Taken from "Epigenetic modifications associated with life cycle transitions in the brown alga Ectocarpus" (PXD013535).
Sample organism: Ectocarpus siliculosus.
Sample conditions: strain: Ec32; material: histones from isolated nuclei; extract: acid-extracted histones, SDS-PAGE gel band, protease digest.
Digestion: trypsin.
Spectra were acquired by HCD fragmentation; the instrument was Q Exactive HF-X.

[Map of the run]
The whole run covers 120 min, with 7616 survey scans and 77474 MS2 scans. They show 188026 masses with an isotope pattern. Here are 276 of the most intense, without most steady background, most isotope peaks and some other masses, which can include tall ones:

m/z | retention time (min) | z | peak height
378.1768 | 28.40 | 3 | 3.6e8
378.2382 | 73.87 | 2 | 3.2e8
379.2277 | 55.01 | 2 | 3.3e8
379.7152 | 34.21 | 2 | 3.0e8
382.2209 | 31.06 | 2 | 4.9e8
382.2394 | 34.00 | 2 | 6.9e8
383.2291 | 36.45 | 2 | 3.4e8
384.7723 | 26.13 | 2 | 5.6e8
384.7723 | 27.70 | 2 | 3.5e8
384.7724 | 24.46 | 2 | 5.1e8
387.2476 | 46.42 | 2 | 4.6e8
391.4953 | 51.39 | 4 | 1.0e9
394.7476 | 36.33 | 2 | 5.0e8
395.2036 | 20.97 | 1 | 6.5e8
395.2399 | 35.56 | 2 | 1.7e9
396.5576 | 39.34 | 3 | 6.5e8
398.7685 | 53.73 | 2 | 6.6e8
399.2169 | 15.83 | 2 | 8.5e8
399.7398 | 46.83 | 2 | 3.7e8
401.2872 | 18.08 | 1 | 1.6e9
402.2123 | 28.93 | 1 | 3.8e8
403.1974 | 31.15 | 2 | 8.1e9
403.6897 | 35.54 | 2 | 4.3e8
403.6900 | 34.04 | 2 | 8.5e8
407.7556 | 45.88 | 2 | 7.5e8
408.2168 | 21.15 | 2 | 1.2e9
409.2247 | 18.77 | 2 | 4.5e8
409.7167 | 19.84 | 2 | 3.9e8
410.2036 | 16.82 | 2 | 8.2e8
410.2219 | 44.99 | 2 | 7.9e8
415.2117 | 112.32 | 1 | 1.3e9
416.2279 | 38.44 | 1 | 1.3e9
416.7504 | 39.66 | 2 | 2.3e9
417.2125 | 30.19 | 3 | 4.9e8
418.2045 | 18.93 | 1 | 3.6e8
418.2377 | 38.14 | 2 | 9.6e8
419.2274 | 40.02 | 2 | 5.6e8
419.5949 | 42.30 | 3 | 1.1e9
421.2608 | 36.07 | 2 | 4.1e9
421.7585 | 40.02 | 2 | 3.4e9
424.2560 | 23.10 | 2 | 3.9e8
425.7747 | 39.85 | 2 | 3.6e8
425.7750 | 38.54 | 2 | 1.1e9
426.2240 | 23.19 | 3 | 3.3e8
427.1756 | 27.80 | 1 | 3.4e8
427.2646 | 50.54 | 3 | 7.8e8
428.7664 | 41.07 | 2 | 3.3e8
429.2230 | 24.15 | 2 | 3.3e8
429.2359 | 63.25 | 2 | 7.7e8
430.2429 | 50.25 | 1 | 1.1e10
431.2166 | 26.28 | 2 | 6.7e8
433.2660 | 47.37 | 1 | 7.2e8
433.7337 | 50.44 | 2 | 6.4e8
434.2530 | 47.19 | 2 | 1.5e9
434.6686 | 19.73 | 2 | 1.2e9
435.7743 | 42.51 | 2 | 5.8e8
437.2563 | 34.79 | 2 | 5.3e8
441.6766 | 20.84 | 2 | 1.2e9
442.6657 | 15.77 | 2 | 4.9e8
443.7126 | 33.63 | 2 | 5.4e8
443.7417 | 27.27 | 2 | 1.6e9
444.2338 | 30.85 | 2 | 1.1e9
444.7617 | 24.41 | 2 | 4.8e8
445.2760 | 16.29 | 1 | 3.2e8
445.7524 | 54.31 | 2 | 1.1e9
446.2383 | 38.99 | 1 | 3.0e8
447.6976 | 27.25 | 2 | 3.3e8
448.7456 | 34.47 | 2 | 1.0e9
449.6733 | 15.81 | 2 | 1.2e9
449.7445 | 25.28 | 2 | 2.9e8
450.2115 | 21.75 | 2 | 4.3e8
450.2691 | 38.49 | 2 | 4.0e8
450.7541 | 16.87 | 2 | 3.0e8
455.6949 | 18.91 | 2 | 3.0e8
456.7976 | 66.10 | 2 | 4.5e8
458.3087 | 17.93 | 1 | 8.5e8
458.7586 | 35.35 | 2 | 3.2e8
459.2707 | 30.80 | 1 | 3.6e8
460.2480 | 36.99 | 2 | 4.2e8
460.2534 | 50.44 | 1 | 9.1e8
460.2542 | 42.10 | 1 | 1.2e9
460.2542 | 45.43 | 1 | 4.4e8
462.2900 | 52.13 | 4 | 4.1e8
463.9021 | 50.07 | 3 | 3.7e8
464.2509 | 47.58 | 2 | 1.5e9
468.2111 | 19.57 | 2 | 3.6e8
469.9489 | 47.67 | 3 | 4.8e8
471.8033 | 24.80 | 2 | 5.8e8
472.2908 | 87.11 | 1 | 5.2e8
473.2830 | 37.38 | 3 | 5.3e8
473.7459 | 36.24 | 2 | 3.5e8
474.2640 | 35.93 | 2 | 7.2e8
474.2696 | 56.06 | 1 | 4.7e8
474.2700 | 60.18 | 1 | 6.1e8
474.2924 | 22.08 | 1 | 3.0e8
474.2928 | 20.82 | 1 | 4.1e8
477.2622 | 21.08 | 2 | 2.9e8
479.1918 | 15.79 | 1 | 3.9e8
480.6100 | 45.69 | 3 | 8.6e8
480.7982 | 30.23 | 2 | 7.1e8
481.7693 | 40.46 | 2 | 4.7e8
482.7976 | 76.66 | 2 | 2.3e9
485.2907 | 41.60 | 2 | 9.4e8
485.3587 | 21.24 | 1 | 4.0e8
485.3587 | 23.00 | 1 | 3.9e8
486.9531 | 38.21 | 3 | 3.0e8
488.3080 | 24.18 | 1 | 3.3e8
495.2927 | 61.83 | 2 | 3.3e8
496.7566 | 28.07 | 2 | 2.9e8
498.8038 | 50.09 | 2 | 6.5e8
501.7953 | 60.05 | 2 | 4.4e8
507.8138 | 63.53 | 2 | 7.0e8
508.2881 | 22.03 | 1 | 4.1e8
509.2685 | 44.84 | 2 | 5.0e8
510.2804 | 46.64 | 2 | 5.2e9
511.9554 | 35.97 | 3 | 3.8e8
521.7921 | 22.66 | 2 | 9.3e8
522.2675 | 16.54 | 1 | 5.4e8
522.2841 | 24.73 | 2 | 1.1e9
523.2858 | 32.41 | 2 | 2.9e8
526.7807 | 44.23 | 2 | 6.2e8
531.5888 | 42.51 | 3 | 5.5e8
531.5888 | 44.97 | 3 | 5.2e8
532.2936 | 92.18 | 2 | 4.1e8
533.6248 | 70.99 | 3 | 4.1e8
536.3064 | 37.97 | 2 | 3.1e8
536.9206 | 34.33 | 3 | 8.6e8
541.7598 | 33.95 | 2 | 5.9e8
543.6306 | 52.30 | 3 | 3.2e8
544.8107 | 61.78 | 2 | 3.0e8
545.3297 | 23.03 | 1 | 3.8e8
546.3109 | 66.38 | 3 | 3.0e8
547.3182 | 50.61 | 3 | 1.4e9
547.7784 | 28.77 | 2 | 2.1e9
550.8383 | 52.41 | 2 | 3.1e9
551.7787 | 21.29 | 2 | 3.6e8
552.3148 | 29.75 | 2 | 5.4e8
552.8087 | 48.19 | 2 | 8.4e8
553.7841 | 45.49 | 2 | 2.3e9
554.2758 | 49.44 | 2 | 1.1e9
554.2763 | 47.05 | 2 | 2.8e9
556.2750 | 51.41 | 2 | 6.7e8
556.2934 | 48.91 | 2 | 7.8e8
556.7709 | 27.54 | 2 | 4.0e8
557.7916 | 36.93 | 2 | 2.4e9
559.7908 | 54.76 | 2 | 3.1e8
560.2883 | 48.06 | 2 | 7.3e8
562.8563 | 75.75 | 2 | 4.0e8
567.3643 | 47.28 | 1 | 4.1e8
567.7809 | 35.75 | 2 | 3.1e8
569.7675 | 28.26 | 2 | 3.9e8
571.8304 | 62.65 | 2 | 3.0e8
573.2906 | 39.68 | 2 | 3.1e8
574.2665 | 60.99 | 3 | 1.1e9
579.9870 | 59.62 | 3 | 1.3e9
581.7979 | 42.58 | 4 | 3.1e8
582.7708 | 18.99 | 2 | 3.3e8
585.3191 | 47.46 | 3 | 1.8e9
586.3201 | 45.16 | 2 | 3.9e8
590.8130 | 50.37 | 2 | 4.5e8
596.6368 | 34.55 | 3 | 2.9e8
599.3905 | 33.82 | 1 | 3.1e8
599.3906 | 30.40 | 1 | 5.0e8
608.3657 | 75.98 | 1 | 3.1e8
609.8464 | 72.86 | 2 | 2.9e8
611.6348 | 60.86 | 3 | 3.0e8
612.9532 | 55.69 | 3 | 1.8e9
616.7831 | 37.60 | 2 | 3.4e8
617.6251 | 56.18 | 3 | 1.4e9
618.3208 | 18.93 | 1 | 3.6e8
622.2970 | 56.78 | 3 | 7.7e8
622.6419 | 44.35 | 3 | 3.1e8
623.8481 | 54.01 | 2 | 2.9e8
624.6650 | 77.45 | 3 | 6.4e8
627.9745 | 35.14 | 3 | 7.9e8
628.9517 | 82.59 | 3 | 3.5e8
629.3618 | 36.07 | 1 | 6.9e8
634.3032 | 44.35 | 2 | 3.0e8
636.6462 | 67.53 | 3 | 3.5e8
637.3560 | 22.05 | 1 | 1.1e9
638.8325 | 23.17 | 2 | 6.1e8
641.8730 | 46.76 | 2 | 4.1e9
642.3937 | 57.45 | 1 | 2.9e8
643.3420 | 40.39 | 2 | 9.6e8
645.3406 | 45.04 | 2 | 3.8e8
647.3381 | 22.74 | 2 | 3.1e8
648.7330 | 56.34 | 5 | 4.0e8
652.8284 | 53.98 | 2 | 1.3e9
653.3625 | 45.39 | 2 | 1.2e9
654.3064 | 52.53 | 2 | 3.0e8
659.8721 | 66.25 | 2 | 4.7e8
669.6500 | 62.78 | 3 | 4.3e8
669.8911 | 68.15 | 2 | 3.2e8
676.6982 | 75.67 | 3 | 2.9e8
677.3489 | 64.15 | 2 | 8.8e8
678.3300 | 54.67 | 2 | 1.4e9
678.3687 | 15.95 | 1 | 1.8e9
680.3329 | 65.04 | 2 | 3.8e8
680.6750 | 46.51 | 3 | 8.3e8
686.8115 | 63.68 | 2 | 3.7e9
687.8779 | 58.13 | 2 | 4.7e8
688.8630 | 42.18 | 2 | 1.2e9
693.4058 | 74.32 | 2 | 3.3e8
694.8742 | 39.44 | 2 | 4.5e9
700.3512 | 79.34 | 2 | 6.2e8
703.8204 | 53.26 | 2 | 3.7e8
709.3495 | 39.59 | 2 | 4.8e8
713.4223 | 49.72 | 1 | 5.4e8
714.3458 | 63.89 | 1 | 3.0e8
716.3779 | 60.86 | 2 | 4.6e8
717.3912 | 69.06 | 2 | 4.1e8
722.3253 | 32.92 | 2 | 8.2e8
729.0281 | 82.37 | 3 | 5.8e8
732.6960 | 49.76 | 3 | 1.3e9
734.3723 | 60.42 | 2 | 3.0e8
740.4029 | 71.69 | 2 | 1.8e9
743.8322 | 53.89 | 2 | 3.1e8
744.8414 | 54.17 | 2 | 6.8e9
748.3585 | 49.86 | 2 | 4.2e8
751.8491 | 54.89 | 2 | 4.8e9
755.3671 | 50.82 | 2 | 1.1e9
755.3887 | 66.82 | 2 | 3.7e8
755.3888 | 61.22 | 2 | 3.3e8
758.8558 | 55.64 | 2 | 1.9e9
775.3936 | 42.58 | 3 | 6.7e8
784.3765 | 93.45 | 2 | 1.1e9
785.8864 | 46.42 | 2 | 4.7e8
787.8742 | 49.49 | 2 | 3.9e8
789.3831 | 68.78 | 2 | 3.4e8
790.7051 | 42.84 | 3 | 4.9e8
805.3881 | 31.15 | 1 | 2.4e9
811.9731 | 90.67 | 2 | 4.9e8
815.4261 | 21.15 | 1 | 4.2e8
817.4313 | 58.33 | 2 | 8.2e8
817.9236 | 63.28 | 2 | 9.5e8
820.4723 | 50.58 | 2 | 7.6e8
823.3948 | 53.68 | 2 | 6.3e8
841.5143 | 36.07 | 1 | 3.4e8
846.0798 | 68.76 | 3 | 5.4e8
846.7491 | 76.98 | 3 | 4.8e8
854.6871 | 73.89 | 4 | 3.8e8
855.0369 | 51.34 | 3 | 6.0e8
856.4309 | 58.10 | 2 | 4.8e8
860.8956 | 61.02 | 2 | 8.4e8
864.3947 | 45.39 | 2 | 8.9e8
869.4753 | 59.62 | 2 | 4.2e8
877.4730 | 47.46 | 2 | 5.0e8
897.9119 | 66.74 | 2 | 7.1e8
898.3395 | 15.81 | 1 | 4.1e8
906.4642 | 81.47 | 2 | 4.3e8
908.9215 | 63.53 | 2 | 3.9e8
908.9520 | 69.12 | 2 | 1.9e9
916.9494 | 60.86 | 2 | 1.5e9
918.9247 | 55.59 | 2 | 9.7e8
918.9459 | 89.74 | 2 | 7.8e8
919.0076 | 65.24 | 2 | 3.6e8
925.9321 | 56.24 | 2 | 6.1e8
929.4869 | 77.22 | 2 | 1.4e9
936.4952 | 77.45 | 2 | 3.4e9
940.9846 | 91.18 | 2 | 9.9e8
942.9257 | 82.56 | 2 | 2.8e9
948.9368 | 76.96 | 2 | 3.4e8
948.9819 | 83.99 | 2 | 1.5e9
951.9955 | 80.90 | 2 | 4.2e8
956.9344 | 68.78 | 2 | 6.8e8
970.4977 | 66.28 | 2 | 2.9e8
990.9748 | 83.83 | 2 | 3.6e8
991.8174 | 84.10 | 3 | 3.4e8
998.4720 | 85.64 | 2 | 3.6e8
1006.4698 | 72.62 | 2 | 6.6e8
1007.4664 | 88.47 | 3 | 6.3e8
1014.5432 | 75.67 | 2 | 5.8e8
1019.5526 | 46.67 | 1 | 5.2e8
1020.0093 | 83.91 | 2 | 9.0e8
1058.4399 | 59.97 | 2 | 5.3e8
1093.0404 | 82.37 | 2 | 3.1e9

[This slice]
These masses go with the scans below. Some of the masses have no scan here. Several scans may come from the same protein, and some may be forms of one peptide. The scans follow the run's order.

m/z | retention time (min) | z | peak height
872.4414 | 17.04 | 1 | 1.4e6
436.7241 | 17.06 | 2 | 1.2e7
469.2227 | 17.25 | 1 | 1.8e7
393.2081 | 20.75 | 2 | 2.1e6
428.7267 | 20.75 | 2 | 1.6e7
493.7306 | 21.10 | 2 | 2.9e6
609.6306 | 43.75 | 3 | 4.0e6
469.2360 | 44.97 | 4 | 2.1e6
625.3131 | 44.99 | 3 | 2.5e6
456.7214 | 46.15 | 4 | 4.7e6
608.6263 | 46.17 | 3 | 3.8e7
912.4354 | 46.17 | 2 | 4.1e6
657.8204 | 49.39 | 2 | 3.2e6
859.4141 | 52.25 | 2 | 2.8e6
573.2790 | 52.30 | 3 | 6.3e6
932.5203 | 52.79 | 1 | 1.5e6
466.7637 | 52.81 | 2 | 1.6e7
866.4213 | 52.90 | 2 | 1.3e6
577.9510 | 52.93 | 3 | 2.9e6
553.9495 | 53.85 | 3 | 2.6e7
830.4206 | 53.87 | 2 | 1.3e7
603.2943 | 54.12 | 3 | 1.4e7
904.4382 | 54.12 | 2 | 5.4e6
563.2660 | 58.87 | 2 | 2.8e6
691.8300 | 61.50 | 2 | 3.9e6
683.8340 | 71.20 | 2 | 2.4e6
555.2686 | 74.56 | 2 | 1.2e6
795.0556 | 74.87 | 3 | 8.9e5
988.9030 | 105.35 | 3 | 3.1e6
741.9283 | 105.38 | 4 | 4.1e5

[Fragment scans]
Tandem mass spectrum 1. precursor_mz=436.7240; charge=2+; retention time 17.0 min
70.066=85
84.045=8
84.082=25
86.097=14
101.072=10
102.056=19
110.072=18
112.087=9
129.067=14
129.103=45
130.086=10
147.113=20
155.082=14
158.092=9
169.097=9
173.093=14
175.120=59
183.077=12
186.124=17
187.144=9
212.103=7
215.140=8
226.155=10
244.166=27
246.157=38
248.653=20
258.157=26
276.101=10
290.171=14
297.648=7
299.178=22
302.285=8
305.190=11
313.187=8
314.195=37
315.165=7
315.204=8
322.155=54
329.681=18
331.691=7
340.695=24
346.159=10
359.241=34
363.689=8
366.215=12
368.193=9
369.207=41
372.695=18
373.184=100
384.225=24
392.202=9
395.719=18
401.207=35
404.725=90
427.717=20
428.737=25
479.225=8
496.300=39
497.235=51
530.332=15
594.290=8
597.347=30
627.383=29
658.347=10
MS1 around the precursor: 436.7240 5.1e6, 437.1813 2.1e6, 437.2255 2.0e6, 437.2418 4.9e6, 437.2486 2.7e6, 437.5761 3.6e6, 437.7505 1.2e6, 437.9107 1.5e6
Peptide call: AGM[Oxidation]THIAR - very strong, 99%
Source protein: Ribosomal protein L3 (Esi_0110_0046, D7FHR5)
Matched peaks: 175.12 = y1 | 246.16 = y2 | 359.24 = y3 | 496.30 = y4 | 248.65 = y4²⁺ | 597.35 = y5 | 299.18 = y5²⁺ | 372.70 = y6²⁺ | 401.21 = y7²⁺ | 129.07 = b2 | 276.10 = b3 | 158.09 = y1-NH3 | 290.17 = y5-H2O²⁺ | 340.70 = y6-CH4SO²⁺ | 363.69 = y6-H2O²⁺ | 369.21 = y7-CH4SO²⁺ | 392.20 = y7-H2O²⁺ | 212.10 = b3-CH4SO | 101.07 = a2 | 404.73 = parent-CH4SO²⁺ | 427.72 = parent-H2O²⁺ | 86.10 = L/I immonium | 110.07 = H immonium | 112.09 = R-NH3 immonium

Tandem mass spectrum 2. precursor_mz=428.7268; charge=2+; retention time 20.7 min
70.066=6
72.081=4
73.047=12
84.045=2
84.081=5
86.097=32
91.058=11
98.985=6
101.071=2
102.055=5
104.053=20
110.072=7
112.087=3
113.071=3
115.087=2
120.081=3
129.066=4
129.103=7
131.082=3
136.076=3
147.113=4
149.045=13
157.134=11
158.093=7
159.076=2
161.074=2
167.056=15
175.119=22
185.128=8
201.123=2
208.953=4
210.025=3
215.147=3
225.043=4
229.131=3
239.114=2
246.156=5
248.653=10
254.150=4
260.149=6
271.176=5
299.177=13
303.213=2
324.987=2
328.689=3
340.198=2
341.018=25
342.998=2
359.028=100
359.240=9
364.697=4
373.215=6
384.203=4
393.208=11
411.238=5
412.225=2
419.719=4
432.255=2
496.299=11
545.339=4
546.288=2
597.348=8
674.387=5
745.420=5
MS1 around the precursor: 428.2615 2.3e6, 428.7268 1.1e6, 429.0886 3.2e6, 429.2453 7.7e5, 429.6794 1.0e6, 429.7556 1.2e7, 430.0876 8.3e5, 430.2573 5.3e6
Relative to scan 1, this peptide measures about 15.99 Da lighter. Shared peaks include that scan's b2, y1, y2, y3, y4, y4²⁺, y5 and y5²⁺. Moved by the same mass, divided by the ion's charge: scan 1's y6²⁺ to 364.70, y7²⁺ to 393.21.
Peptide call: AGMTHIAR - very strong, 99%
Source protein: Ribosomal protein L3 (Esi_0110_0046, D7FHR5)
Matched peaks: 175.12 = y1 | 246.16 = y2 | 359.24 = y3 | 496.30 = y4 | 248.65 = y4²⁺ | 597.35 = y5 | 299.18 = y5²⁺ | 364.70 = y6²⁺ | 393.21 = y7²⁺ | 129.07 = b2 | 158.09 = y1-NH3 | 229.13 = y2-NH3 | 384.20 = y7-H2O²⁺ | 101.07 = a2 | 419.72 = parent-H2O²⁺ | 86.10 = L/I immonium | 104.05 = M immonium | 110.07 = H immonium | 112.09 = R-NH3 immonium

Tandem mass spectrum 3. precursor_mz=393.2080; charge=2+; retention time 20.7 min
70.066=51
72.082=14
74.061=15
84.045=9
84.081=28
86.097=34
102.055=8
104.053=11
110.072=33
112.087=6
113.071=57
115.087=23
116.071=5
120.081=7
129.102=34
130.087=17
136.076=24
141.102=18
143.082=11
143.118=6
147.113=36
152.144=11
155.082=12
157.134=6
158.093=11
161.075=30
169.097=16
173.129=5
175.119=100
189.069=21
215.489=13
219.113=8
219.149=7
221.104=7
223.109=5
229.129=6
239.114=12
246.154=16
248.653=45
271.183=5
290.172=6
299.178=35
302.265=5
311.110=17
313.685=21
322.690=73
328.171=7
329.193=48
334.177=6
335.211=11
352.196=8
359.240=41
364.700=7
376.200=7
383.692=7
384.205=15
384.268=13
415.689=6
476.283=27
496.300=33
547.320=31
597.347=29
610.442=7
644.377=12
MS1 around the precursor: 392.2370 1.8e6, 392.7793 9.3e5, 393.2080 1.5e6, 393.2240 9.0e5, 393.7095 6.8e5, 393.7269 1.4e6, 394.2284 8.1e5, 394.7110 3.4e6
Compared with scan 2, the neutral mass is about 71.04 Da lighter. The two peak together, so the shorter may have broken off the longer in the ion source. Shared peaks include scan 2's y1, y2, y3, y4, y4²⁺, y5, y5²⁺ and y6²⁺.
Peptide call: GMTHIAR - very strong, 99%
Source protein: Ribosomal protein L3 (Esi_0110_0046, D7FHR5)
Matched peaks: 175.12 = y1 | 246.15 = y2 | 359.24 = y3 | 496.30 = y4 | 248.65 = y4²⁺ | 597.35 = y5 | 299.18 = y5²⁺ | 364.70 = y6²⁺ | 189.07 = b2 | 158.09 = y1-NH3 | 229.13 = y2-NH3 | 290.17 = y5-H2O²⁺ | 161.08 = a2 | 384.21 = parent-H2O²⁺ | 352.20 = int THI | 74.06 = T immonium | 86.10 = L/I immonium | 104.05 = M immonium | 110.07 = H immonium | 112.09 = R-NH3 immonium

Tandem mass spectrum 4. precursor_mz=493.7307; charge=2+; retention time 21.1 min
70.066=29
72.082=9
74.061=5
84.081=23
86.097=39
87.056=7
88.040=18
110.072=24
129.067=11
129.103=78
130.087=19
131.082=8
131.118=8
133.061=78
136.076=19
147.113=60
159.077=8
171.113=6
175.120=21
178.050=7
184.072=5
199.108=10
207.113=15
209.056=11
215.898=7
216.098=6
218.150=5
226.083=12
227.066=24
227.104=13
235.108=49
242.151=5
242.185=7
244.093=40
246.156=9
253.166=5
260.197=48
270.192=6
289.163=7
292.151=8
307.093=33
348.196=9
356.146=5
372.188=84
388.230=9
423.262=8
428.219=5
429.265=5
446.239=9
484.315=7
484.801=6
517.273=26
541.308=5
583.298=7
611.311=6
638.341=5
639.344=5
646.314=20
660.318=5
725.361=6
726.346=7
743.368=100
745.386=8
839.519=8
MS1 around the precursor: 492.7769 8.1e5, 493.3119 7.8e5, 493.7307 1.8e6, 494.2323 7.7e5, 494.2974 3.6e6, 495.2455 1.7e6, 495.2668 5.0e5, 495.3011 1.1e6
Peptide call: DQPEEVNR - very strong, 99%
Source protein: AB hydrolase-1 domain-containing protein (Esi_0070_0085, D8LS82)
Matched peaks: 175.12 = y1 | 289.16 = y2 | 388.23 = y3 | 517.27 = y4 | 646.31 = y5 | 743.37 = y6 | 372.19 = y6²⁺ | 244.09 = b2 | 725.36 = y6-H2O | 726.35 = y6-NH3 | 226.08 = b2-H2O | 227.07 = b2-NH3 | 88.04 = a1 | 216.10 = a2 | 356.15 = int PEE | 70.07 = P immonium | 72.08 = V immonium | 87.06 = N immonium

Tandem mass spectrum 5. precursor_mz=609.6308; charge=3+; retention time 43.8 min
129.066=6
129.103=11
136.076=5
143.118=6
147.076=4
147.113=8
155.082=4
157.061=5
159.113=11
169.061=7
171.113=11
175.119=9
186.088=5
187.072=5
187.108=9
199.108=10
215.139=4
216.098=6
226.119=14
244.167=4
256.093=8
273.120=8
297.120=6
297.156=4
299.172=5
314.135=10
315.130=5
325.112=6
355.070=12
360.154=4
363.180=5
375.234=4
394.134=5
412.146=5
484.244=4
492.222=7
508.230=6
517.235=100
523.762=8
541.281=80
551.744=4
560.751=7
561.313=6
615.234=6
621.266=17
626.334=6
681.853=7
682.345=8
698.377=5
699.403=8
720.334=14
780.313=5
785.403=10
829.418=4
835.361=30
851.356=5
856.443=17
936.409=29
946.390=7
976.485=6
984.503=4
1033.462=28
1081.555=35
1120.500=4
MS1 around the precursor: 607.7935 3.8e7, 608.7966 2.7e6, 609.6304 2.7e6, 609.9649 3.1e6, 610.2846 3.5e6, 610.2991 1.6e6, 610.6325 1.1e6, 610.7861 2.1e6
Peptide call: EGSSSQGIPQASHWVTR - very strong, 99%
Source protein: AB hydrolase-1 domain-containing protein (Esi_0070_0085, D8LS82)
Matched peaks: 175.12 = y1 | 375.23 = y3 | 561.31 = y4 | 698.38 = y5 | 785.40 = y6 | 856.44 = y7 | 984.50 = y8 | 1081.56 = y9 | 541.28 = y9²⁺ | 626.33 = y11²⁺ | 187.07 = b2 | 484.24 = y8-NH3²⁺ | 681.85 = y12-NH3²⁺ | 169.06 = b2-H2O | 256.09 = b3-H2O | 615.23 = b7-H2O | 273.12 = int SQG | 297.16 = int PQA | 299.17 = int QGI | 360.15 = int SSQG
Likely interfering peptide: YRDSEEAFFEDYKK, 3+, precursor 609.61. Ions: 147.11 = y1 | 682.35 = y5 | 780.31 = b6 | 851.36 = b7 | 976.49 = y7

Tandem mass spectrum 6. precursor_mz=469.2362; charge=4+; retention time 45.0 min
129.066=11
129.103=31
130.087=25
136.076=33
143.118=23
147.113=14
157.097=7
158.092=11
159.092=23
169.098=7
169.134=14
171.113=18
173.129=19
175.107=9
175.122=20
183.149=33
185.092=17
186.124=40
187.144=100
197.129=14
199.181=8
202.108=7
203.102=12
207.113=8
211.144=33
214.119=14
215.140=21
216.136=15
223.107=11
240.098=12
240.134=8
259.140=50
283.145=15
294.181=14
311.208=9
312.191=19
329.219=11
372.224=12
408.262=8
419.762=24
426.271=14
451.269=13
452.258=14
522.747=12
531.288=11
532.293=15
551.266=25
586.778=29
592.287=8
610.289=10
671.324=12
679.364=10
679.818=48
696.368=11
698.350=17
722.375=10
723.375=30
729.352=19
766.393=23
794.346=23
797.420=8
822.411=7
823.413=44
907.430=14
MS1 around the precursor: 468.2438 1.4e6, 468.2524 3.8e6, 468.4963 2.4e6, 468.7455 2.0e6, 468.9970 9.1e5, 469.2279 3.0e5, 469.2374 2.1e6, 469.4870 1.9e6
Peptide call: TLTTVWAGHLSDEC[Carbamidomethyl]KR - very strong, 99%
Source protein: Ribosomal protein L3 (Esi_0110_0046, D7FHR5)
Matched peaks: 175.12 = y1 | 592.29 = y4 | 794.35 = y6 | 907.43 = y7 | 522.75 = y8²⁺ | 586.78 = y10²⁺ | 679.82 = y11²⁺ | 729.35 = y12²⁺ | 215.14 = b2 | 158.09 = y1-NH3 | 197.13 = b2-H2O | 187.14 = a2 | 159.09 = W immonium

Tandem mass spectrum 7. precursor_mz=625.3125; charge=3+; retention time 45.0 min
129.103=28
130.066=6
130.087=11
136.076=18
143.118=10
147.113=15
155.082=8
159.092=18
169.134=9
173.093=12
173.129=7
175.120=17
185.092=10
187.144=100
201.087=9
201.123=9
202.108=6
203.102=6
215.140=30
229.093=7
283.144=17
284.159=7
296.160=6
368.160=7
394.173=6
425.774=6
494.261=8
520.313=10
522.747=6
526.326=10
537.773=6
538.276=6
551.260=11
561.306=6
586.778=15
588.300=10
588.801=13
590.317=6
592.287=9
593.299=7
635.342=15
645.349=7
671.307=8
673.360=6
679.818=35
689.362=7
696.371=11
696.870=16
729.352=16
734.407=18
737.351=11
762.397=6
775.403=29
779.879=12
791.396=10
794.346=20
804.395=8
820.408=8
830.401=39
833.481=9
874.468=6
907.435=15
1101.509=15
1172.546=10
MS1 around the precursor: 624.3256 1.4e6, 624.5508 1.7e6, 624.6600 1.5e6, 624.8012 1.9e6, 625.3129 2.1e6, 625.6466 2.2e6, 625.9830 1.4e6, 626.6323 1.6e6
Same neutral mass as scan 6, in a different charge state and at about the same time. The peaks in common include scan 6's y1, y4, y6, y7, y8²⁺, y10²⁺, y11²⁺ and y12²⁺.
Peptide call: TLTTVWAGHLSDEC[Carbamidomethyl]KR - very strong, 99%
Source protein: Ribosomal protein L3 (Esi_0110_0046, D7FHR5)
Matched peaks: 175.12 = y1 | 592.29 = y4 | 794.35 = y6 | 907.44 = y7 | 522.75 = y8²⁺ | 1101.51 = y9 | 551.26 = y9²⁺ | 1172.55 = y10 | 586.78 = y10²⁺ | 679.82 = y11²⁺ | 729.35 = y12²⁺ | 779.88 = y13²⁺ | 830.40 = y14²⁺ | 215.14 = b2 | 671.31 = y11-NH3²⁺ | 187.14 = a2 | 173.13 = int TV-CO | 185.09 = int TT-H2O | 201.12 = int TV | 203.10 = int TT | 159.09 = W immonium

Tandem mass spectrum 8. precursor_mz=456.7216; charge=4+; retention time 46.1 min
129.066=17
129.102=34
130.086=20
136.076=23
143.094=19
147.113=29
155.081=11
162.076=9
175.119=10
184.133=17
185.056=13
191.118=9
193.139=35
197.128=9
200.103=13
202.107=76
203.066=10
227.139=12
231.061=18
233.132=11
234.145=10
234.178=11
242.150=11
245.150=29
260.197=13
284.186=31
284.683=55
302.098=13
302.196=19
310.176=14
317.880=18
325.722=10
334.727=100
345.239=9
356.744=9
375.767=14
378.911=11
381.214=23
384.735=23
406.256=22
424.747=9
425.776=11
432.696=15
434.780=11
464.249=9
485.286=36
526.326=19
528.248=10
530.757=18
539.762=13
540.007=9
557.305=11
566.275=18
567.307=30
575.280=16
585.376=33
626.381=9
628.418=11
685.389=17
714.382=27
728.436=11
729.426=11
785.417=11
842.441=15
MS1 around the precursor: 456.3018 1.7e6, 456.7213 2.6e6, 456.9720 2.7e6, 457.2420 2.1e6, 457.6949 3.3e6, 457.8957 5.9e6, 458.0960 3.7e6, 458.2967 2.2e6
Peptide call: DDAAKEPHLTAFM[Oxidation]AYK - very strong, 99%
Source protein: Ribosomal protein L3 (Esi_0110_0046, D7FHR5)
Matched peaks: 147.11 = y1 | 310.18 = y2 | 381.21 = y3 | 528.25 = y4 | 231.06 = b2 | 302.10 = b3 | 432.70 = b8²⁺ | 539.76 = b10²⁺ | 575.28 = b11²⁺ | 129.10 = y1-H2O | 130.09 = y1-NH3 | 464.25 = y4-CH4SO | 530.76 = b10-H2O²⁺ | 566.28 = b11-H2O²⁺ | 203.07 = a2 | 136.08 = Y immonium

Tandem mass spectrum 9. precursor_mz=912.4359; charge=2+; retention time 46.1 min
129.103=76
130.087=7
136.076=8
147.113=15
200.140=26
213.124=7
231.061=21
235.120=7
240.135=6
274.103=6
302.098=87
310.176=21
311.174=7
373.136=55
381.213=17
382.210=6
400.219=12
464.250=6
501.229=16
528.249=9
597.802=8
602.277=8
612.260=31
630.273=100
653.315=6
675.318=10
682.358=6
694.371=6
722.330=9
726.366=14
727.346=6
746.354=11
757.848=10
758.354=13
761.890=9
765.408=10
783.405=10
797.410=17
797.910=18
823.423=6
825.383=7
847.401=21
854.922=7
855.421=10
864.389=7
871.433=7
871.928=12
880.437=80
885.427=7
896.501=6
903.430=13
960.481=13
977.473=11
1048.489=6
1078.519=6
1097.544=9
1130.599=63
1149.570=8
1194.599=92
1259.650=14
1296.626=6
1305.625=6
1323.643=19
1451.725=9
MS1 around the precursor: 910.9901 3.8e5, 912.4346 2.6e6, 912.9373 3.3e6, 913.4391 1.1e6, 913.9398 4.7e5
Same neutral mass as scan 8, at another charge and at about the same time. Recurring here: that scan's b2, b3, y1, y2, y3 and y4.
Peptide call: DDAAKEPHLTAFM[Oxidation]AYK - very strong, 99%
Source protein: Ribosomal protein L3 (Esi_0110_0046, D7FHR5)
Matched peaks: 147.11 = y1 | 310.18 = y2 | 381.21 = y3 | 528.25 = y4 | 675.32 = y5 | 746.35 = y6 | 847.40 = y7 | 960.48 = y8 | 1097.54 = y9 | 1194.60 = y10 | 597.80 = y10²⁺ | 1323.64 = y11 | 1451.73 = y12 | 726.37 = y12²⁺ | 761.89 = y13²⁺ | 797.41 = y14²⁺ | 854.92 = y15²⁺ | 231.06 = b2 | 302.10 = b3 | 373.14 = b4 | 501.23 = b5 | 630.27 = b6 | 864.39 = b8 | 977.47 = b9 | 1078.52 = b10 | 1296.63 = b12 | 722.33 = b13²⁺ | 757.85 = b14²⁺ | 129.10 = y1-H2O | 130.09 = y1-NH3 | 464.25 = y4-CH4SO | 682.36 = y6-CH4SO | 783.41 = y7-CH4SO | 1130.60 = y10-CH4SO | 1259.65 = y11-CH4SO | 1305.63 = y11-H2O | 653.32 = y11-H2O²⁺ | 694.37 = y12-CH4SO²⁺ | 765.41 = y14-CH4SO²⁺ | 612.26 = b6-H2O | 274.10 = a3 | 602.28 = a6 | 880.44 = parent-CH4SO²⁺ | 903.43 = parent-H2O²⁺ | 200.14 = int AK | 235.12 = int PH | 400.22 = int AAKE | 136.08 = Y immonium | 758.35 = b14²⁺ isotope | 797.91 = y14²⁺ isotope | 855.42 = y15²⁺ isotope

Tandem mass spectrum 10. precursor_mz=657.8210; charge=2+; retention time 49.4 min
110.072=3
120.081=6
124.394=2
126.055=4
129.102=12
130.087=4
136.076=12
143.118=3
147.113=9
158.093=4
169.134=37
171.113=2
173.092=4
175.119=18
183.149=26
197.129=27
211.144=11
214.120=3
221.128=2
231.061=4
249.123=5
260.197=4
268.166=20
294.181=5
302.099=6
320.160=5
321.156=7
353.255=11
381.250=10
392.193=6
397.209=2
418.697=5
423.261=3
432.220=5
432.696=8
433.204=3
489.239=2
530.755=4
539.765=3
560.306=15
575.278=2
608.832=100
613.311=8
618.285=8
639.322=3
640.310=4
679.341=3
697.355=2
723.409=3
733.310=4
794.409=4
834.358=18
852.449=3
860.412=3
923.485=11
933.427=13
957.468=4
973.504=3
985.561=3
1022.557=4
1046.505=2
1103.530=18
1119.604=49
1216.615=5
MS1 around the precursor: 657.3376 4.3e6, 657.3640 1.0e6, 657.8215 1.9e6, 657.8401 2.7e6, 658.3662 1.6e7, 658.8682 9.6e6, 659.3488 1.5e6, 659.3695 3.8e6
Peptide call: DDAAKEPHLTAF - very weak, 30%
Source protein: Ribosomal protein L3 (Esi_0110_0046, D7FHR5), if the peptide is right
Matched peaks: 231.06 = b2 | 302.10 = b3 | 432.70 = b8²⁺ | 489.24 = b9²⁺ | 539.77 = b10²⁺ | 575.28 = b11²⁺ | 320.16 = y3-H2O | 530.76 = b10-H2O²⁺ | 110.07 = H immonium | 120.08 = F immonium

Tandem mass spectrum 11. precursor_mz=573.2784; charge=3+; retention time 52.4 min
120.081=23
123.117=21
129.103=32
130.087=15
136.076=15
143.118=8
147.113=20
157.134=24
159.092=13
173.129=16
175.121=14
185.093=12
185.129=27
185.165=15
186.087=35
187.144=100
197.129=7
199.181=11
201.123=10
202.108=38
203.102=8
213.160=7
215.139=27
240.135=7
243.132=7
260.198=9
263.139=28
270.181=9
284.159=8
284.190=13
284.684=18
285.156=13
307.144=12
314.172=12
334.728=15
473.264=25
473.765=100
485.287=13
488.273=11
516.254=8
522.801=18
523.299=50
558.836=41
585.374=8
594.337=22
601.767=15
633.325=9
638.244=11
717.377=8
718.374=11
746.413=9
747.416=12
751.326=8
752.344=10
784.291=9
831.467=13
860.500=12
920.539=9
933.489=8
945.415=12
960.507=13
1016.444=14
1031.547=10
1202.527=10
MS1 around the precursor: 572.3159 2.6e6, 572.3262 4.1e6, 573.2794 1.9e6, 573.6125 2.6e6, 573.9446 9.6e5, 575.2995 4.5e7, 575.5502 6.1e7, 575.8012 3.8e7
Against scan 7, this peptide measures about 156.10 Da lighter. The peaks in common include that scan's b2. Moved by the same mass, divided by the ion's charge: that scan's y6 to 638.24 (y5 here), y7 to 751.33 (y6 here), y9 to 945.42 (y8 here), y10 to 1016.44 (y9 here), y11²⁺ to 601.77 (y10²⁺ here).
Peptide call: TLTTVWAGHLSDEC[Carbamidomethyl]K - very strong, 99%
Source protein: Ribosomal protein L3 (Esi_0110_0046, D7FHR5)
Matched peaks: 147.11 = y1 | 307.14 = y2 | 638.24 = y5 | 751.33 = y6 | 945.42 = y8 | 1016.44 = y9 | 1202.53 = y10 | 601.77 = y10²⁺ | 752.34 = y13²⁺ | 215.14 = b2 | 129.10 = y1-H2O | 130.09 = y1-NH3 | 197.13 = b2-H2O | 187.14 = a2 | 159.09 = W immonium

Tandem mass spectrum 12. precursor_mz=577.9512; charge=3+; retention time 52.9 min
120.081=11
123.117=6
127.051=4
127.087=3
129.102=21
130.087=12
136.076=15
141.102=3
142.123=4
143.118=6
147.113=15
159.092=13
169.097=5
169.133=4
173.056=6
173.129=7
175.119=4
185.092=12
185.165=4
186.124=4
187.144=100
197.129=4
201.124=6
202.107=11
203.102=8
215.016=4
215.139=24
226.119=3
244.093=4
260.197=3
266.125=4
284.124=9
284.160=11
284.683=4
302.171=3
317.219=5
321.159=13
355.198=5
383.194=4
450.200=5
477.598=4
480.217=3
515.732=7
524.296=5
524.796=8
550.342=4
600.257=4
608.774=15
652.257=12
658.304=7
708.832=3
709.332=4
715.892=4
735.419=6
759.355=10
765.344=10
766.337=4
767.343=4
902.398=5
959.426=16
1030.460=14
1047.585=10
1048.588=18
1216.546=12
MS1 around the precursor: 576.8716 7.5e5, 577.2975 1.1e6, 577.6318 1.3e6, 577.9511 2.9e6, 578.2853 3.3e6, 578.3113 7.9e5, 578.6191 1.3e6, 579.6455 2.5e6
Against scan 11, this peptide measures about 14.02 Da heavier. The peaks in common include scan 11's b2 and y1. Moved by the same mass: that scan's y2 to 321.16, y5 to 652.26, y6 to 765.34, y8 to 959.43, y9 to 1030.46.
Peptide call: TLTTVWAGHLSDEC[Propionamide]K - strong, 90%
Source protein: Ribosomal protein L3 (Esi_0110_0046, D7FHR5)
Matched peaks: 147.11 = y1 | 321.16 = y2 | 450.20 = y3 | 652.26 = y5 | 765.34 = y6 | 902.40 = y7 | 959.43 = y8 | 480.22 = y8²⁺ | 1030.46 = y9 | 515.73 = y9²⁺ | 1216.55 = y10 | 608.77 = y10²⁺ | 658.30 = y11²⁺ | 708.83 = y12²⁺ | 759.36 = y13²⁺ | 215.14 = b2 | 129.10 = y1-H2O | 130.09 = y1-NH3 | 600.26 = y10-NH3²⁺ | 197.13 = b2-H2O | 187.14 = a2 | 173.13 = int TV-CO | 185.09 = int TT-H2O | 201.12 = int TV | 203.10 = int TT | 266.13 = int AGH | 284.16 = int TTV-H2O | 302.17 = int TTV | 159.09 = W immonium | 709.33 = y12²⁺ isotope

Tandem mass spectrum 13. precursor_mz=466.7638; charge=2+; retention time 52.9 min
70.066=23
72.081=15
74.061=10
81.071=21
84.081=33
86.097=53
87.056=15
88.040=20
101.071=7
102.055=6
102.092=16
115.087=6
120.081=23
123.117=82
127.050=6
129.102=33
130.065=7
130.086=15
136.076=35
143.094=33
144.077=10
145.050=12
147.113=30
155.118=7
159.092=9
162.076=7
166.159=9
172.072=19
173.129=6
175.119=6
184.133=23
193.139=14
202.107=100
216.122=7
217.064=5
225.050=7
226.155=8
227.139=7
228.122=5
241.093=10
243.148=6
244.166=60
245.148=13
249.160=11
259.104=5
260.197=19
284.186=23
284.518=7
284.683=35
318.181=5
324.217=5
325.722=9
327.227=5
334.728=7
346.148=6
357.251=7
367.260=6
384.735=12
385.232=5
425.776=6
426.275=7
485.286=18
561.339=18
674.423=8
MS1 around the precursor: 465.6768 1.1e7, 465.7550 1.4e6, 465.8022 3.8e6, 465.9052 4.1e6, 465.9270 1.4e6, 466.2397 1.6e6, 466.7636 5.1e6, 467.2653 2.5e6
Peptide call: NGSLGFLPK - very strong, 99%
Source protein: Ribosomal protein L3 (Esi_0110_0046, D7FHR5)
Matched peaks: 147.11 = y1 | 244.17 = y2 | 357.25 = y3 | 561.34 = y5 | 674.42 = y6 | 172.07 = b2 | 259.10 = b3 | 129.10 = y1-H2O | 130.09 = y1-NH3 | 226.16 = y2-H2O | 227.14 = y2-NH3 | 241.09 = b3-H2O | 87.06 = a1 | 144.08 = a2 | 318.18 = int LGF | 70.07 = P immonium | 84.08 = K-NH3 immonium | 86.10 = L/I immonium | 120.08 = F immonium

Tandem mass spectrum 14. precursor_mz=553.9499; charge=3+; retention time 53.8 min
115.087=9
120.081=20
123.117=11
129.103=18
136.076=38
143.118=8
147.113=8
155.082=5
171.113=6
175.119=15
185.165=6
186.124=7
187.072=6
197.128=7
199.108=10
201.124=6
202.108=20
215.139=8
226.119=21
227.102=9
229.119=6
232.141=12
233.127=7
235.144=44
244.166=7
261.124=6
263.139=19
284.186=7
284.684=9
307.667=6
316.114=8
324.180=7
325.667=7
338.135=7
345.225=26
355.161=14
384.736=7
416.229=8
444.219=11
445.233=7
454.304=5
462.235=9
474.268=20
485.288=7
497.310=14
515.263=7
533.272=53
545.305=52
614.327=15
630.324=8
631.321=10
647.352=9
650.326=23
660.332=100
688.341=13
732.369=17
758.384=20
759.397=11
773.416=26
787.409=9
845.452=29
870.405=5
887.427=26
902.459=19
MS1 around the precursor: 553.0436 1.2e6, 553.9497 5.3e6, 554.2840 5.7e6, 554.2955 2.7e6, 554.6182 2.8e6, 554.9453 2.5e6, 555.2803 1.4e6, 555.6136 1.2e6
Peptide call: KFADAPQEIDAELGR - very strong, 99%
Source protein: Ribosomal protein L3 (Esi_0110_0046, D7FHR5)
Matched peaks: 175.12 = y1 | 232.14 = y2 | 345.23 = y3 | 474.27 = y4 | 545.31 = y5 | 660.33 = y6 | 773.42 = y7 | 902.46 = y8 | 462.24 = b4 | 533.27 = b5 | 630.32 = b6 | 758.38 = b7 | 887.43 = b8 | 444.22 = b8²⁺ | 515.26 = b5-H2O | 870.41 = b8-NH3 | 143.12 = int LG-CO | 171.11 = int LG | 187.07 = int AD | 201.12 = int ID-CO | 226.12 = int PQ | 229.12 = int ID | 316.11 = int DAE | 355.16 = int PQE | 120.08 = F immonium

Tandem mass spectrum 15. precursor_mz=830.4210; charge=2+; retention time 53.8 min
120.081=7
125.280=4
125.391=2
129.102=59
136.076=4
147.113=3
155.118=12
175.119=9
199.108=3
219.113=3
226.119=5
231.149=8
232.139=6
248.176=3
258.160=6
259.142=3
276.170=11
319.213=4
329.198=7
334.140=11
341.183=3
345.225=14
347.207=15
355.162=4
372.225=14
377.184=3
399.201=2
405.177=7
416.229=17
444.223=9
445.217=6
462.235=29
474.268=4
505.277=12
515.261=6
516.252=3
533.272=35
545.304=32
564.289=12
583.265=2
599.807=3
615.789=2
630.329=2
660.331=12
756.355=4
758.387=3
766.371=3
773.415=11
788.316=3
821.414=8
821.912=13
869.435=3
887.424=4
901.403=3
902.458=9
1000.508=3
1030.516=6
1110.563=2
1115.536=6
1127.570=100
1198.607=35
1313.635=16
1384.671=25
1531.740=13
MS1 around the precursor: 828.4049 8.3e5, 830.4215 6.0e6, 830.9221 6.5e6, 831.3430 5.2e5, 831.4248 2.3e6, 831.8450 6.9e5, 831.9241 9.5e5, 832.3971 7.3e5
The same neutral mass as scan 14, at another charge and at about the same time. Shared peaks include that scan's y1, y2, y3, y4, y5, y6, y7 and y8.
Peptide call: KFADAPQEIDAELGR - very strong, 99%
Source protein: Ribosomal protein L3 (Esi_0110_0046, D7FHR5)
Matched peaks: 175.12 = y1 | 232.14 = y2 | 345.23 = y3 | 474.27 = y4 | 545.30 = y5 | 660.33 = y6 | 773.42 = y7 | 902.46 = y8 | 1030.52 = y9 | 1127.57 = y10 | 564.29 = y10²⁺ | 1198.61 = y11 | 599.81 = y11²⁺ | 1313.64 = y12 | 1384.67 = y13 | 1531.74 = y14 | 766.37 = y14²⁺ | 276.17 = b2 | 347.21 = b3 | 462.24 = b4 | 533.27 = b5 | 630.33 = b6 | 758.39 = b7 | 887.42 = b8 | 1000.51 = b9 | 1115.54 = b10 | 258.16 = b2-H2O | 259.14 = b2-NH3 | 329.20 = b3-H2O | 515.26 = b5-H2O | 248.18 = a2 | 319.21 = a3 | 505.28 = a5 | 821.41 = parent-H2O²⁺ | 821.91 = parent-NH3²⁺ | 219.11 = int FA | 226.12 = int PQ | 334.14 = int FAD | 355.16 = int PQE | 405.18 = int FADA | 120.08 = F immonium

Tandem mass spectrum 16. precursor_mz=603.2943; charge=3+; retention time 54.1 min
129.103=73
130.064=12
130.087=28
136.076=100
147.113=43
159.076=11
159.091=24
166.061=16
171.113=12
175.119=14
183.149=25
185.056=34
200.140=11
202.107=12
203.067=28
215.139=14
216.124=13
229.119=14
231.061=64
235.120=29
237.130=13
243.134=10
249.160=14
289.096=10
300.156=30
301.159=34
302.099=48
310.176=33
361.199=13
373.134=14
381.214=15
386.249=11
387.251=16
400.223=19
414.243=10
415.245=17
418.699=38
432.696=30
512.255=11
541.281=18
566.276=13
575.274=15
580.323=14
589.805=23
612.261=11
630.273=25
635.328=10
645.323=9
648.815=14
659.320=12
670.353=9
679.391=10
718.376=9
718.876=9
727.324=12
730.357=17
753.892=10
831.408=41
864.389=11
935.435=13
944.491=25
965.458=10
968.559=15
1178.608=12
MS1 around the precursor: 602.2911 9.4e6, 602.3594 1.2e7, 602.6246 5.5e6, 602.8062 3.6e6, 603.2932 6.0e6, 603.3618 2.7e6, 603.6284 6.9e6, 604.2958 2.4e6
Against scan 9, this peptide measures about 16.00 Da lighter. Shared peaks include that scan's b2, b3, b4, b6, b8, y1, y2 and y3. Moved by the same mass: scan 9's y4 to 512.26, y5 to 659.32, y6 to 730.36, y7 to 831.41, y8 to 944.49.
Peptide call: DDAAKEPHLTAFMAYK - very strong, 99%
Source protein: Ribosomal protein L3 (Esi_0110_0046, D7FHR5)
Matched peaks: 147.11 = y1 | 310.18 = y2 | 381.21 = y3 | 512.26 = y4 | 659.32 = y5 | 730.36 = y6 | 831.41 = y7 | 944.49 = y8 | 541.28 = y9²⁺ | 1178.61 = y10 | 589.81 = y10²⁺ | 718.38 = y12²⁺ | 753.89 = y13²⁺ | 231.06 = b2 | 302.10 = b3 | 373.13 = b4 | 630.27 = b6 | 727.32 = b7 | 864.39 = b8 | 432.70 = b8²⁺ | 648.82 = b12²⁺ | 129.10 = y1-H2O | 130.09 = y1-NH3 | 645.32 = y11-H2O²⁺ | 612.26 = b6-H2O | 566.28 = b11-H2O²⁺ | 203.07 = a2 | 200.14 = int AK | 215.14 = int LT | 235.12 = int PH | 136.08 = Y immonium | 718.88 = y12²⁺ isotope

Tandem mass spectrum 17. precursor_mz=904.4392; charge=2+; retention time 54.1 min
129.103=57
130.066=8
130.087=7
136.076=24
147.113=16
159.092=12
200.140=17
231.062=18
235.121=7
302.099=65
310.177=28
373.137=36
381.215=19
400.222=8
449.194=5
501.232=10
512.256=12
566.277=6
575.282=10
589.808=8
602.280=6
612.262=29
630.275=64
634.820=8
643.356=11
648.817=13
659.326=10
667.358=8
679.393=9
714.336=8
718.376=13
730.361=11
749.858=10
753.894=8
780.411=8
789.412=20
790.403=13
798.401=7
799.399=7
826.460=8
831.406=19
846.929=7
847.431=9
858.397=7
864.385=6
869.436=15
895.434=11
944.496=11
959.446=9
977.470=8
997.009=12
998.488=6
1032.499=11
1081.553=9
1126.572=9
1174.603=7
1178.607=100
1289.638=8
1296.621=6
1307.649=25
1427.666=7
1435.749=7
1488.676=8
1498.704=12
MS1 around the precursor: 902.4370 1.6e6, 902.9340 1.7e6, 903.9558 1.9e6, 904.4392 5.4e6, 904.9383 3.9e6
The same neutral mass as scan 16, in a different charge state and at about the same time. The peaks in common include scan 16's y5, y6, y7, y8, y10, y10²⁺, y12²⁺ and y13²⁺.
Peptide call: DDAAKEPHLTAFMAYK - very strong, 99%
Source protein: Ribosomal protein L3 (Esi_0110_0046, D7FHR5)
Matched peaks: 147.11 = y1 | 310.18 = y2 | 381.22 = y3 | 512.26 = y4 | 659.33 = y5 | 730.36 = y6 | 831.41 = y7 | 944.50 = y8 | 1081.55 = y9 | 1178.61 = y10 | 589.81 = y10²⁺ | 1307.65 = y11 | 1435.75 = y12 | 718.38 = y12²⁺ | 753.89 = y13²⁺ | 789.41 = y14²⁺ | 846.93 = y15²⁺ | 231.06 = b2 | 302.10 = b3 | 373.14 = b4 | 501.23 = b5 | 630.28 = b6 | 864.39 = b8 | 977.47 = b9 | 575.28 = b11²⁺ | 1296.62 = b12 | 648.82 = b12²⁺ | 1427.67 = b13 | 714.34 = b13²⁺ | 1498.70 = b14 | 749.86 = b14²⁺ | 129.10 = y1-H2O | 130.09 = y1-NH3 | 1289.64 = y11-H2O | 780.41 = y14-H2O²⁺ | 612.26 = b6-H2O | 566.28 = b11-H2O²⁺ | 602.28 = a6 | 895.43 = parent-H2O²⁺ | 200.14 = int AK | 235.12 = int PH | 400.22 = int AAKE | 667.36 = int PHLTAF | 136.08 = Y immonium | 847.43 = y15²⁺ isotope

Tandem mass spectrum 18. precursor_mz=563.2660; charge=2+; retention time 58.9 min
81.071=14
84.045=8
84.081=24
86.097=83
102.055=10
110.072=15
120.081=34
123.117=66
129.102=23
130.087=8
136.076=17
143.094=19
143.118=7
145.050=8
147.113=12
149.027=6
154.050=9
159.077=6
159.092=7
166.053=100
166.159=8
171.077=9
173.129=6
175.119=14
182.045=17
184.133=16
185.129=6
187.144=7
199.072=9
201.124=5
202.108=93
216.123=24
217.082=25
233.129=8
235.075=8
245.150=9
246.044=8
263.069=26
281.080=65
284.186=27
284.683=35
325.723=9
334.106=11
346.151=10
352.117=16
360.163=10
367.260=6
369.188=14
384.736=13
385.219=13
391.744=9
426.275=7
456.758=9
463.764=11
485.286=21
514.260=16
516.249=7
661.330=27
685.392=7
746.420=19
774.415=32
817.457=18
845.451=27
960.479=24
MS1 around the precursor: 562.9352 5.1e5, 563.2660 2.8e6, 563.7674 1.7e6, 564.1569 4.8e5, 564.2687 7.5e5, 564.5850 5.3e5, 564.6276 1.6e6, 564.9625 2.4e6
Peptide call: RLDEFLADM[Oxidation] - very strong, 99%
Source protein: AB hydrolase-1 domain-containing protein (Esi_0070_0085, D8LS82)
Matched peaks: 166.05 = y1 | 281.08 = y2 | 352.12 = y3 | 385.22 = b3 | 514.26 = b4 | 661.33 = b5 | 774.42 = b6 | 845.45 = b7 | 960.48 = b8 | 217.08 = y2-CH4SO | 263.07 = y2-H2O | 334.11 = y3-H2O | 746.42 = a6 | 817.46 = a7 | 84.05 = E-H2O immonium | 86.10 = L/I immonium | 102.06 = E immonium | 120.08 = F immonium

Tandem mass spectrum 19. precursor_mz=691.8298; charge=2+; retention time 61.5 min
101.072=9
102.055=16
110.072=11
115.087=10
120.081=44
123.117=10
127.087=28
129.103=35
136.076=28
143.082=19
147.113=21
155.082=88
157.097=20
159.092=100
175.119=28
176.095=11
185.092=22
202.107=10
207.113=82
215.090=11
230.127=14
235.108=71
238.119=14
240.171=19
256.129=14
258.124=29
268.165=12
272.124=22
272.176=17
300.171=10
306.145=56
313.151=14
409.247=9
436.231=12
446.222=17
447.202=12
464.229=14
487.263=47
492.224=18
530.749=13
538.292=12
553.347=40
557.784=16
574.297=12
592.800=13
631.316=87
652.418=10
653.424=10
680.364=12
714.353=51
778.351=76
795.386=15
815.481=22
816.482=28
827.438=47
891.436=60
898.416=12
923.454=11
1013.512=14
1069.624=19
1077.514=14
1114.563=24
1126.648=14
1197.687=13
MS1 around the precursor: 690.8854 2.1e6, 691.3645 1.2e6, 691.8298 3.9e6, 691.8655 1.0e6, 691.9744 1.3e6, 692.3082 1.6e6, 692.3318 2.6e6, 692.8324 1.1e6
Peptide call: SFAWLM[Oxidation]GSPSGAR - very strong, 99%
Source protein: AB hydrolase-1 domain-containing protein (Esi_0070_0085, D8LS82)
Matched peaks: 175.12 = y1 | 487.26 = y5 | 574.30 = y6 | 631.32 = y7 | 778.35 = y8 | 891.44 = y9 | 446.22 = y9²⁺ | 1077.51 = y10 | 235.11 = b2 | 306.15 = b3 | 492.22 = b4 | 714.35 = y8-CH4SO | 827.44 = y9-CH4SO | 1013.51 = y10-CH4SO | 530.75 = y10-NH3²⁺ | 207.11 = a2 | 464.23 = a4 | 157.10 = int SP-CO | 185.09 = int SP | 230.13 = int AW-CO | 258.12 = int AW | 272.18 = int WL-CO | 300.17 = int WL | 313.15 = int PSGA | 120.08 = F immonium | 159.09 = W immonium
Likely interfering peptide: AAEMFTQGADEGADAAEYVK, 3+, precursor 691.97. Ions: 143.08 = b2 | 147.11 = y1 | 272.12 = b3 | 409.25 = y3 | 680.36 = y6 | 795.39 = y7

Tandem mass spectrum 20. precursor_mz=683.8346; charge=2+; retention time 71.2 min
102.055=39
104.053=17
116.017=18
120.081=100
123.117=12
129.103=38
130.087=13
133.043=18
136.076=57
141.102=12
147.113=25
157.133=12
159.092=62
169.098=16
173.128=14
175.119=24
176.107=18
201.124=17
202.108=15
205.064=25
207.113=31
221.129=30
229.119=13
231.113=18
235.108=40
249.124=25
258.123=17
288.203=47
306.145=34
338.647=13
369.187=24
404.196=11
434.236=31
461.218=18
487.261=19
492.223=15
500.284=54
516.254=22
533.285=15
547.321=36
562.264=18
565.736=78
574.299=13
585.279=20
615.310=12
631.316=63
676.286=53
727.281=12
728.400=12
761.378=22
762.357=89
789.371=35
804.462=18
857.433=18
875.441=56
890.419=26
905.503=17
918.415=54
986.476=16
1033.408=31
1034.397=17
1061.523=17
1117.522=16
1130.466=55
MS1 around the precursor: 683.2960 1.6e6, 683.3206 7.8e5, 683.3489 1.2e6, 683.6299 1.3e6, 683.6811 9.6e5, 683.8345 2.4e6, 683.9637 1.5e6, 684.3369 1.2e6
Relative to scan 19, the neutral mass is about 15.99 Da lighter. Recurring here: scan 19's b2, b3, b4, y1, y5, y6 and y7. Moved by the same mass: that scan's y8 to 762.36, y9 to 875.44, y10 to 1061.52.
Peptide call: SFAWLMGSPSGAR - very strong, 99%
Source protein: AB hydrolase-1 domain-containing protein (Esi_0070_0085, D8LS82)
Matched peaks: 175.12 = y1 | 487.26 = y5 | 574.30 = y6 | 631.32 = y7 | 762.36 = y8 | 875.44 = y9 | 1061.52 = y10 | 235.11 = b2 | 306.15 = b3 | 492.22 = b4 | 857.43 = y9-H2O | 207.11 = a2 | 104.05 = M immonium | 120.08 = F immonium | 159.09 = W immonium
Likely interfering peptide: ISSSGVSGASYFTGSIIGTTR, 3+, precursor 683.35. Ions: 201.12 = b2 | 434.24 = y4 | 547.32 = y5 | 804.46 = y8 | 905.50 = y9

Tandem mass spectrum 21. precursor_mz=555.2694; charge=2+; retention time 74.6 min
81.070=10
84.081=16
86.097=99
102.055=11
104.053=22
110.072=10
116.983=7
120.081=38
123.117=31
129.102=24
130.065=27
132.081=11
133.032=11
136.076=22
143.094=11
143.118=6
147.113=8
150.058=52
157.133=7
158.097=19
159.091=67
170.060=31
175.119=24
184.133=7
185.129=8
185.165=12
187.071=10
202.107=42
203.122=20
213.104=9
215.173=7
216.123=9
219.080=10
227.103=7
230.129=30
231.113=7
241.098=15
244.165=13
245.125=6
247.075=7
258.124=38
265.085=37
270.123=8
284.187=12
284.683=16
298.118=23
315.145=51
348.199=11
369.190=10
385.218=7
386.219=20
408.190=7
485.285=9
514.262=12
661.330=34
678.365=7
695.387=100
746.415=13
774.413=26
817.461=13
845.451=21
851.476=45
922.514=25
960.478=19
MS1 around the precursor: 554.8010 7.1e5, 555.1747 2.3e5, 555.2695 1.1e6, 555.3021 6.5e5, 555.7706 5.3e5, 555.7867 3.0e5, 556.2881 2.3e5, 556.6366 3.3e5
Compared with scan 18, the neutral mass is about 15.99 Da lighter. Recurring here: that scan's b3, b4, b5, b6, b7 and b8. Shifted by that mass: that scan's y1 to 150.06, y2 to 265.09.
Peptide call: RLDEFLADM - very strong, 99%
Source protein: AB hydrolase-1 domain-containing protein (Esi_0070_0085, D8LS82)
Matched peaks: 150.06 = y1 | 265.09 = y2 | 385.22 = b3 | 514.26 = b4 | 661.33 = b5 | 774.41 = b6 | 845.45 = b7 | 960.48 = b8 | 247.08 = y2-H2O | 746.42 = a6 | 817.46 = a7 | 86.10 = L/I immonium | 102.06 = E immonium | 104.05 = M immonium | 120.08 = F immonium
Likely interfering peptide: WAGVPFYLR, 2+, precursor 554.80. Ions: 175.12 = y1 | 258.12 = b2 | 315.15 = b3 | 695.39 = y5 | 851.48 = y7 | 922.51 = y8

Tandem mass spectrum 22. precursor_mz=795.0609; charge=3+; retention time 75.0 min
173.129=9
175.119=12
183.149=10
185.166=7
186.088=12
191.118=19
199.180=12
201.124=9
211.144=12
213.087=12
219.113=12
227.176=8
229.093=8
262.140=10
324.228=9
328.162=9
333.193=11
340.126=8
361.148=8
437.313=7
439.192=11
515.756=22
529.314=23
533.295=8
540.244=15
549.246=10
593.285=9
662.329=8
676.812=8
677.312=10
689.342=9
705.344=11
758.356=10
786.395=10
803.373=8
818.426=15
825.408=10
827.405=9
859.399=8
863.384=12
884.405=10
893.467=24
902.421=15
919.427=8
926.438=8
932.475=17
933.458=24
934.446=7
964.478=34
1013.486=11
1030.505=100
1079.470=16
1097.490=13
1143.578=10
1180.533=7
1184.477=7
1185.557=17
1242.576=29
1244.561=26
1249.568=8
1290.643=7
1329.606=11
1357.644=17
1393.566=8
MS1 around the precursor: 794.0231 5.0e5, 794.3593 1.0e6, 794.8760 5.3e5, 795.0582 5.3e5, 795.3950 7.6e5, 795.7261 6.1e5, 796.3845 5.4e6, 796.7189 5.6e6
Peptide call: unassigned

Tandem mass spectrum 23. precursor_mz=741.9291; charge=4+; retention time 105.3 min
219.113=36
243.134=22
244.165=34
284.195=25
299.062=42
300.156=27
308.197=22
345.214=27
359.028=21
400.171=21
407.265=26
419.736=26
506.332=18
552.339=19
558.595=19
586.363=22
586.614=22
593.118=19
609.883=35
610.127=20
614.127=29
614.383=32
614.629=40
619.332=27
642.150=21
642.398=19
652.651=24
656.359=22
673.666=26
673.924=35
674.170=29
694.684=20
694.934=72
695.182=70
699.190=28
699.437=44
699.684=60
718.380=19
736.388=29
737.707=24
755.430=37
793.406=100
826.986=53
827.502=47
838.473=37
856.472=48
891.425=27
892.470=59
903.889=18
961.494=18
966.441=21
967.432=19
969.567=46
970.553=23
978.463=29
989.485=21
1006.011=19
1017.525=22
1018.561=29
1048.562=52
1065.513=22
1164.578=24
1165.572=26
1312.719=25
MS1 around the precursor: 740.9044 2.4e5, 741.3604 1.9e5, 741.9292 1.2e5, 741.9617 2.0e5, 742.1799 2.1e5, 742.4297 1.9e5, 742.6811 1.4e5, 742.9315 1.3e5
Peptide call: KEVVEAVTILETPPIVVVGVVGYVETPK - strong, 90%
Source protein: Ribosomal protein L3 (Esi_0110_0046, D7FHR5)
Matched peaks: 244.17 = y2 | 345.21 = y3 | 736.39 = y6 | 793.41 = y7 | 892.47 = y8 | 1048.56 = y10 | 826.99 = y16²⁺ | 656.36 = b6 | 755.43 = b7 | 856.47 = b8 | 969.57 = b9 | 1312.72 = b12 | 718.38 = y6-H2O | 838.47 = b8-H2O | 419.74 = b8-H2O²⁺ | 300.16 = int VEA | 308.20 = int PPI | 407.27 = int PPIV | 506.33 = int PPIVV

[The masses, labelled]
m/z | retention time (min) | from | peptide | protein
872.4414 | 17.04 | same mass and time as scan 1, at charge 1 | AGM[Oxidation]THIAR | Ribosomal protein L3 (D7FHR5)
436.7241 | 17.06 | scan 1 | AGM[Oxidation]THIAR | Ribosomal protein L3 (D7FHR5)
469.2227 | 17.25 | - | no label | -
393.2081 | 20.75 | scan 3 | GMTHIAR | Ribosomal protein L3 (D7FHR5)
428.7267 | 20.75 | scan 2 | AGMTHIAR | Ribosomal protein L3 (D7FHR5)
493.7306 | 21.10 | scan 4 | DQPEEVNR | AB hydrolase-1 domain-containing protein (D8LS82)
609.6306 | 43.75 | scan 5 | EGSSSQGIPQASHWVTR | AB hydrolase-1 domain-containing protein (D8LS82)
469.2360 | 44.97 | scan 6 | TLTTVWAGHLSDEC[Carbamidomethyl]KR | Ribosomal protein L3 (D7FHR5)
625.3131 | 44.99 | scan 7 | TLTTVWAGHLSDEC[Carbamidomethyl]KR | Ribosomal protein L3 (D7FHR5)
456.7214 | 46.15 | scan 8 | DDAAKEPHLTAFM[Oxidation]AYK | Ribosomal protein L3 (D7FHR5)
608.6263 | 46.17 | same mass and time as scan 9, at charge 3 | DDAAKEPHLTAFM[Oxidation]AYK | Ribosomal protein L3 (D7FHR5)
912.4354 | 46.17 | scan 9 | DDAAKEPHLTAFM[Oxidation]AYK | Ribosomal protein L3 (D7FHR5)
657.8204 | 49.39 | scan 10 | DDAAKEPHLTAF (only a guess) | Ribosomal protein L3 (D7FHR5), if the peptide is right
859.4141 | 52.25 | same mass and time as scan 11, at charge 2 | TLTTVWAGHLSDEC[Carbamidomethyl]K | Ribosomal protein L3 (D7FHR5)
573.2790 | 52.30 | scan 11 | TLTTVWAGHLSDEC[Carbamidomethyl]K | Ribosomal protein L3 (D7FHR5)
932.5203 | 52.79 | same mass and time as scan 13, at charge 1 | NGSLGFLPK | Ribosomal protein L3 (D7FHR5)
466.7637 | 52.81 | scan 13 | NGSLGFLPK | Ribosomal protein L3 (D7FHR5)
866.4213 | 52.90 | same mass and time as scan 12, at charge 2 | TLTTVWAGHLSDEC[Propionamide]K | Ribosomal protein L3 (D7FHR5)
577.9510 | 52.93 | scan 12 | TLTTVWAGHLSDEC[Propionamide]K | Ribosomal protein L3 (D7FHR5)
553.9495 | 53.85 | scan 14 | KFADAPQEIDAELGR | Ribosomal protein L3 (D7FHR5)
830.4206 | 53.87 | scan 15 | KFADAPQEIDAELGR | Ribosomal protein L3 (D7FHR5)
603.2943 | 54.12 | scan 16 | DDAAKEPHLTAFMAYK | Ribosomal protein L3 (D7FHR5)
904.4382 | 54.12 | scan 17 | DDAAKEPHLTAFMAYK | Ribosomal protein L3 (D7FHR5)
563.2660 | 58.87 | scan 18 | RLDEFLADM[Oxidation] | AB hydrolase-1 domain-containing protein (D8LS82)
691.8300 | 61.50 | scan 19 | SFAWLM[Oxidation]GSPSGAR | AB hydrolase-1 domain-containing protein (D8LS82)
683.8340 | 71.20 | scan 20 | SFAWLMGSPSGAR | AB hydrolase-1 domain-containing protein (D8LS82)
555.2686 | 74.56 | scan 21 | RLDEFLADM | AB hydrolase-1 domain-containing protein (D8LS82)
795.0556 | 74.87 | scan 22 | no label | -
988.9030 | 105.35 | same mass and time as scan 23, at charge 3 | KEVVEAVTILETPPIVVVGVVGYVETPK | Ribosomal protein L3 (D7FHR5)
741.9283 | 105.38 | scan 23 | KEVVEAVTILETPPIVVVGVVGYVETPK | Ribosomal protein L3 (D7FHR5)

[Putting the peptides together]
- Scans 1, 2, 3, 6, 7, 8, 9, 11, 12, 13, 14, 15, 16, 17 and 23: 8 peptides of Ribosomal protein L3 (Esi_0110_0046, D7FHR5). These scans cover residues 44-52, 68-91, 103-130, 134-149 and 169-183 of its 423 residues. Scan 10 may belong here too.
- Scans 4, 5, 18, 19, 20 and 21: 4 peptides of AB hydrolase-1 domain-containing protein (Esi_0070_0085, D8LS82). These scans cover residues 165-177 and 238-271 of its 271 residues.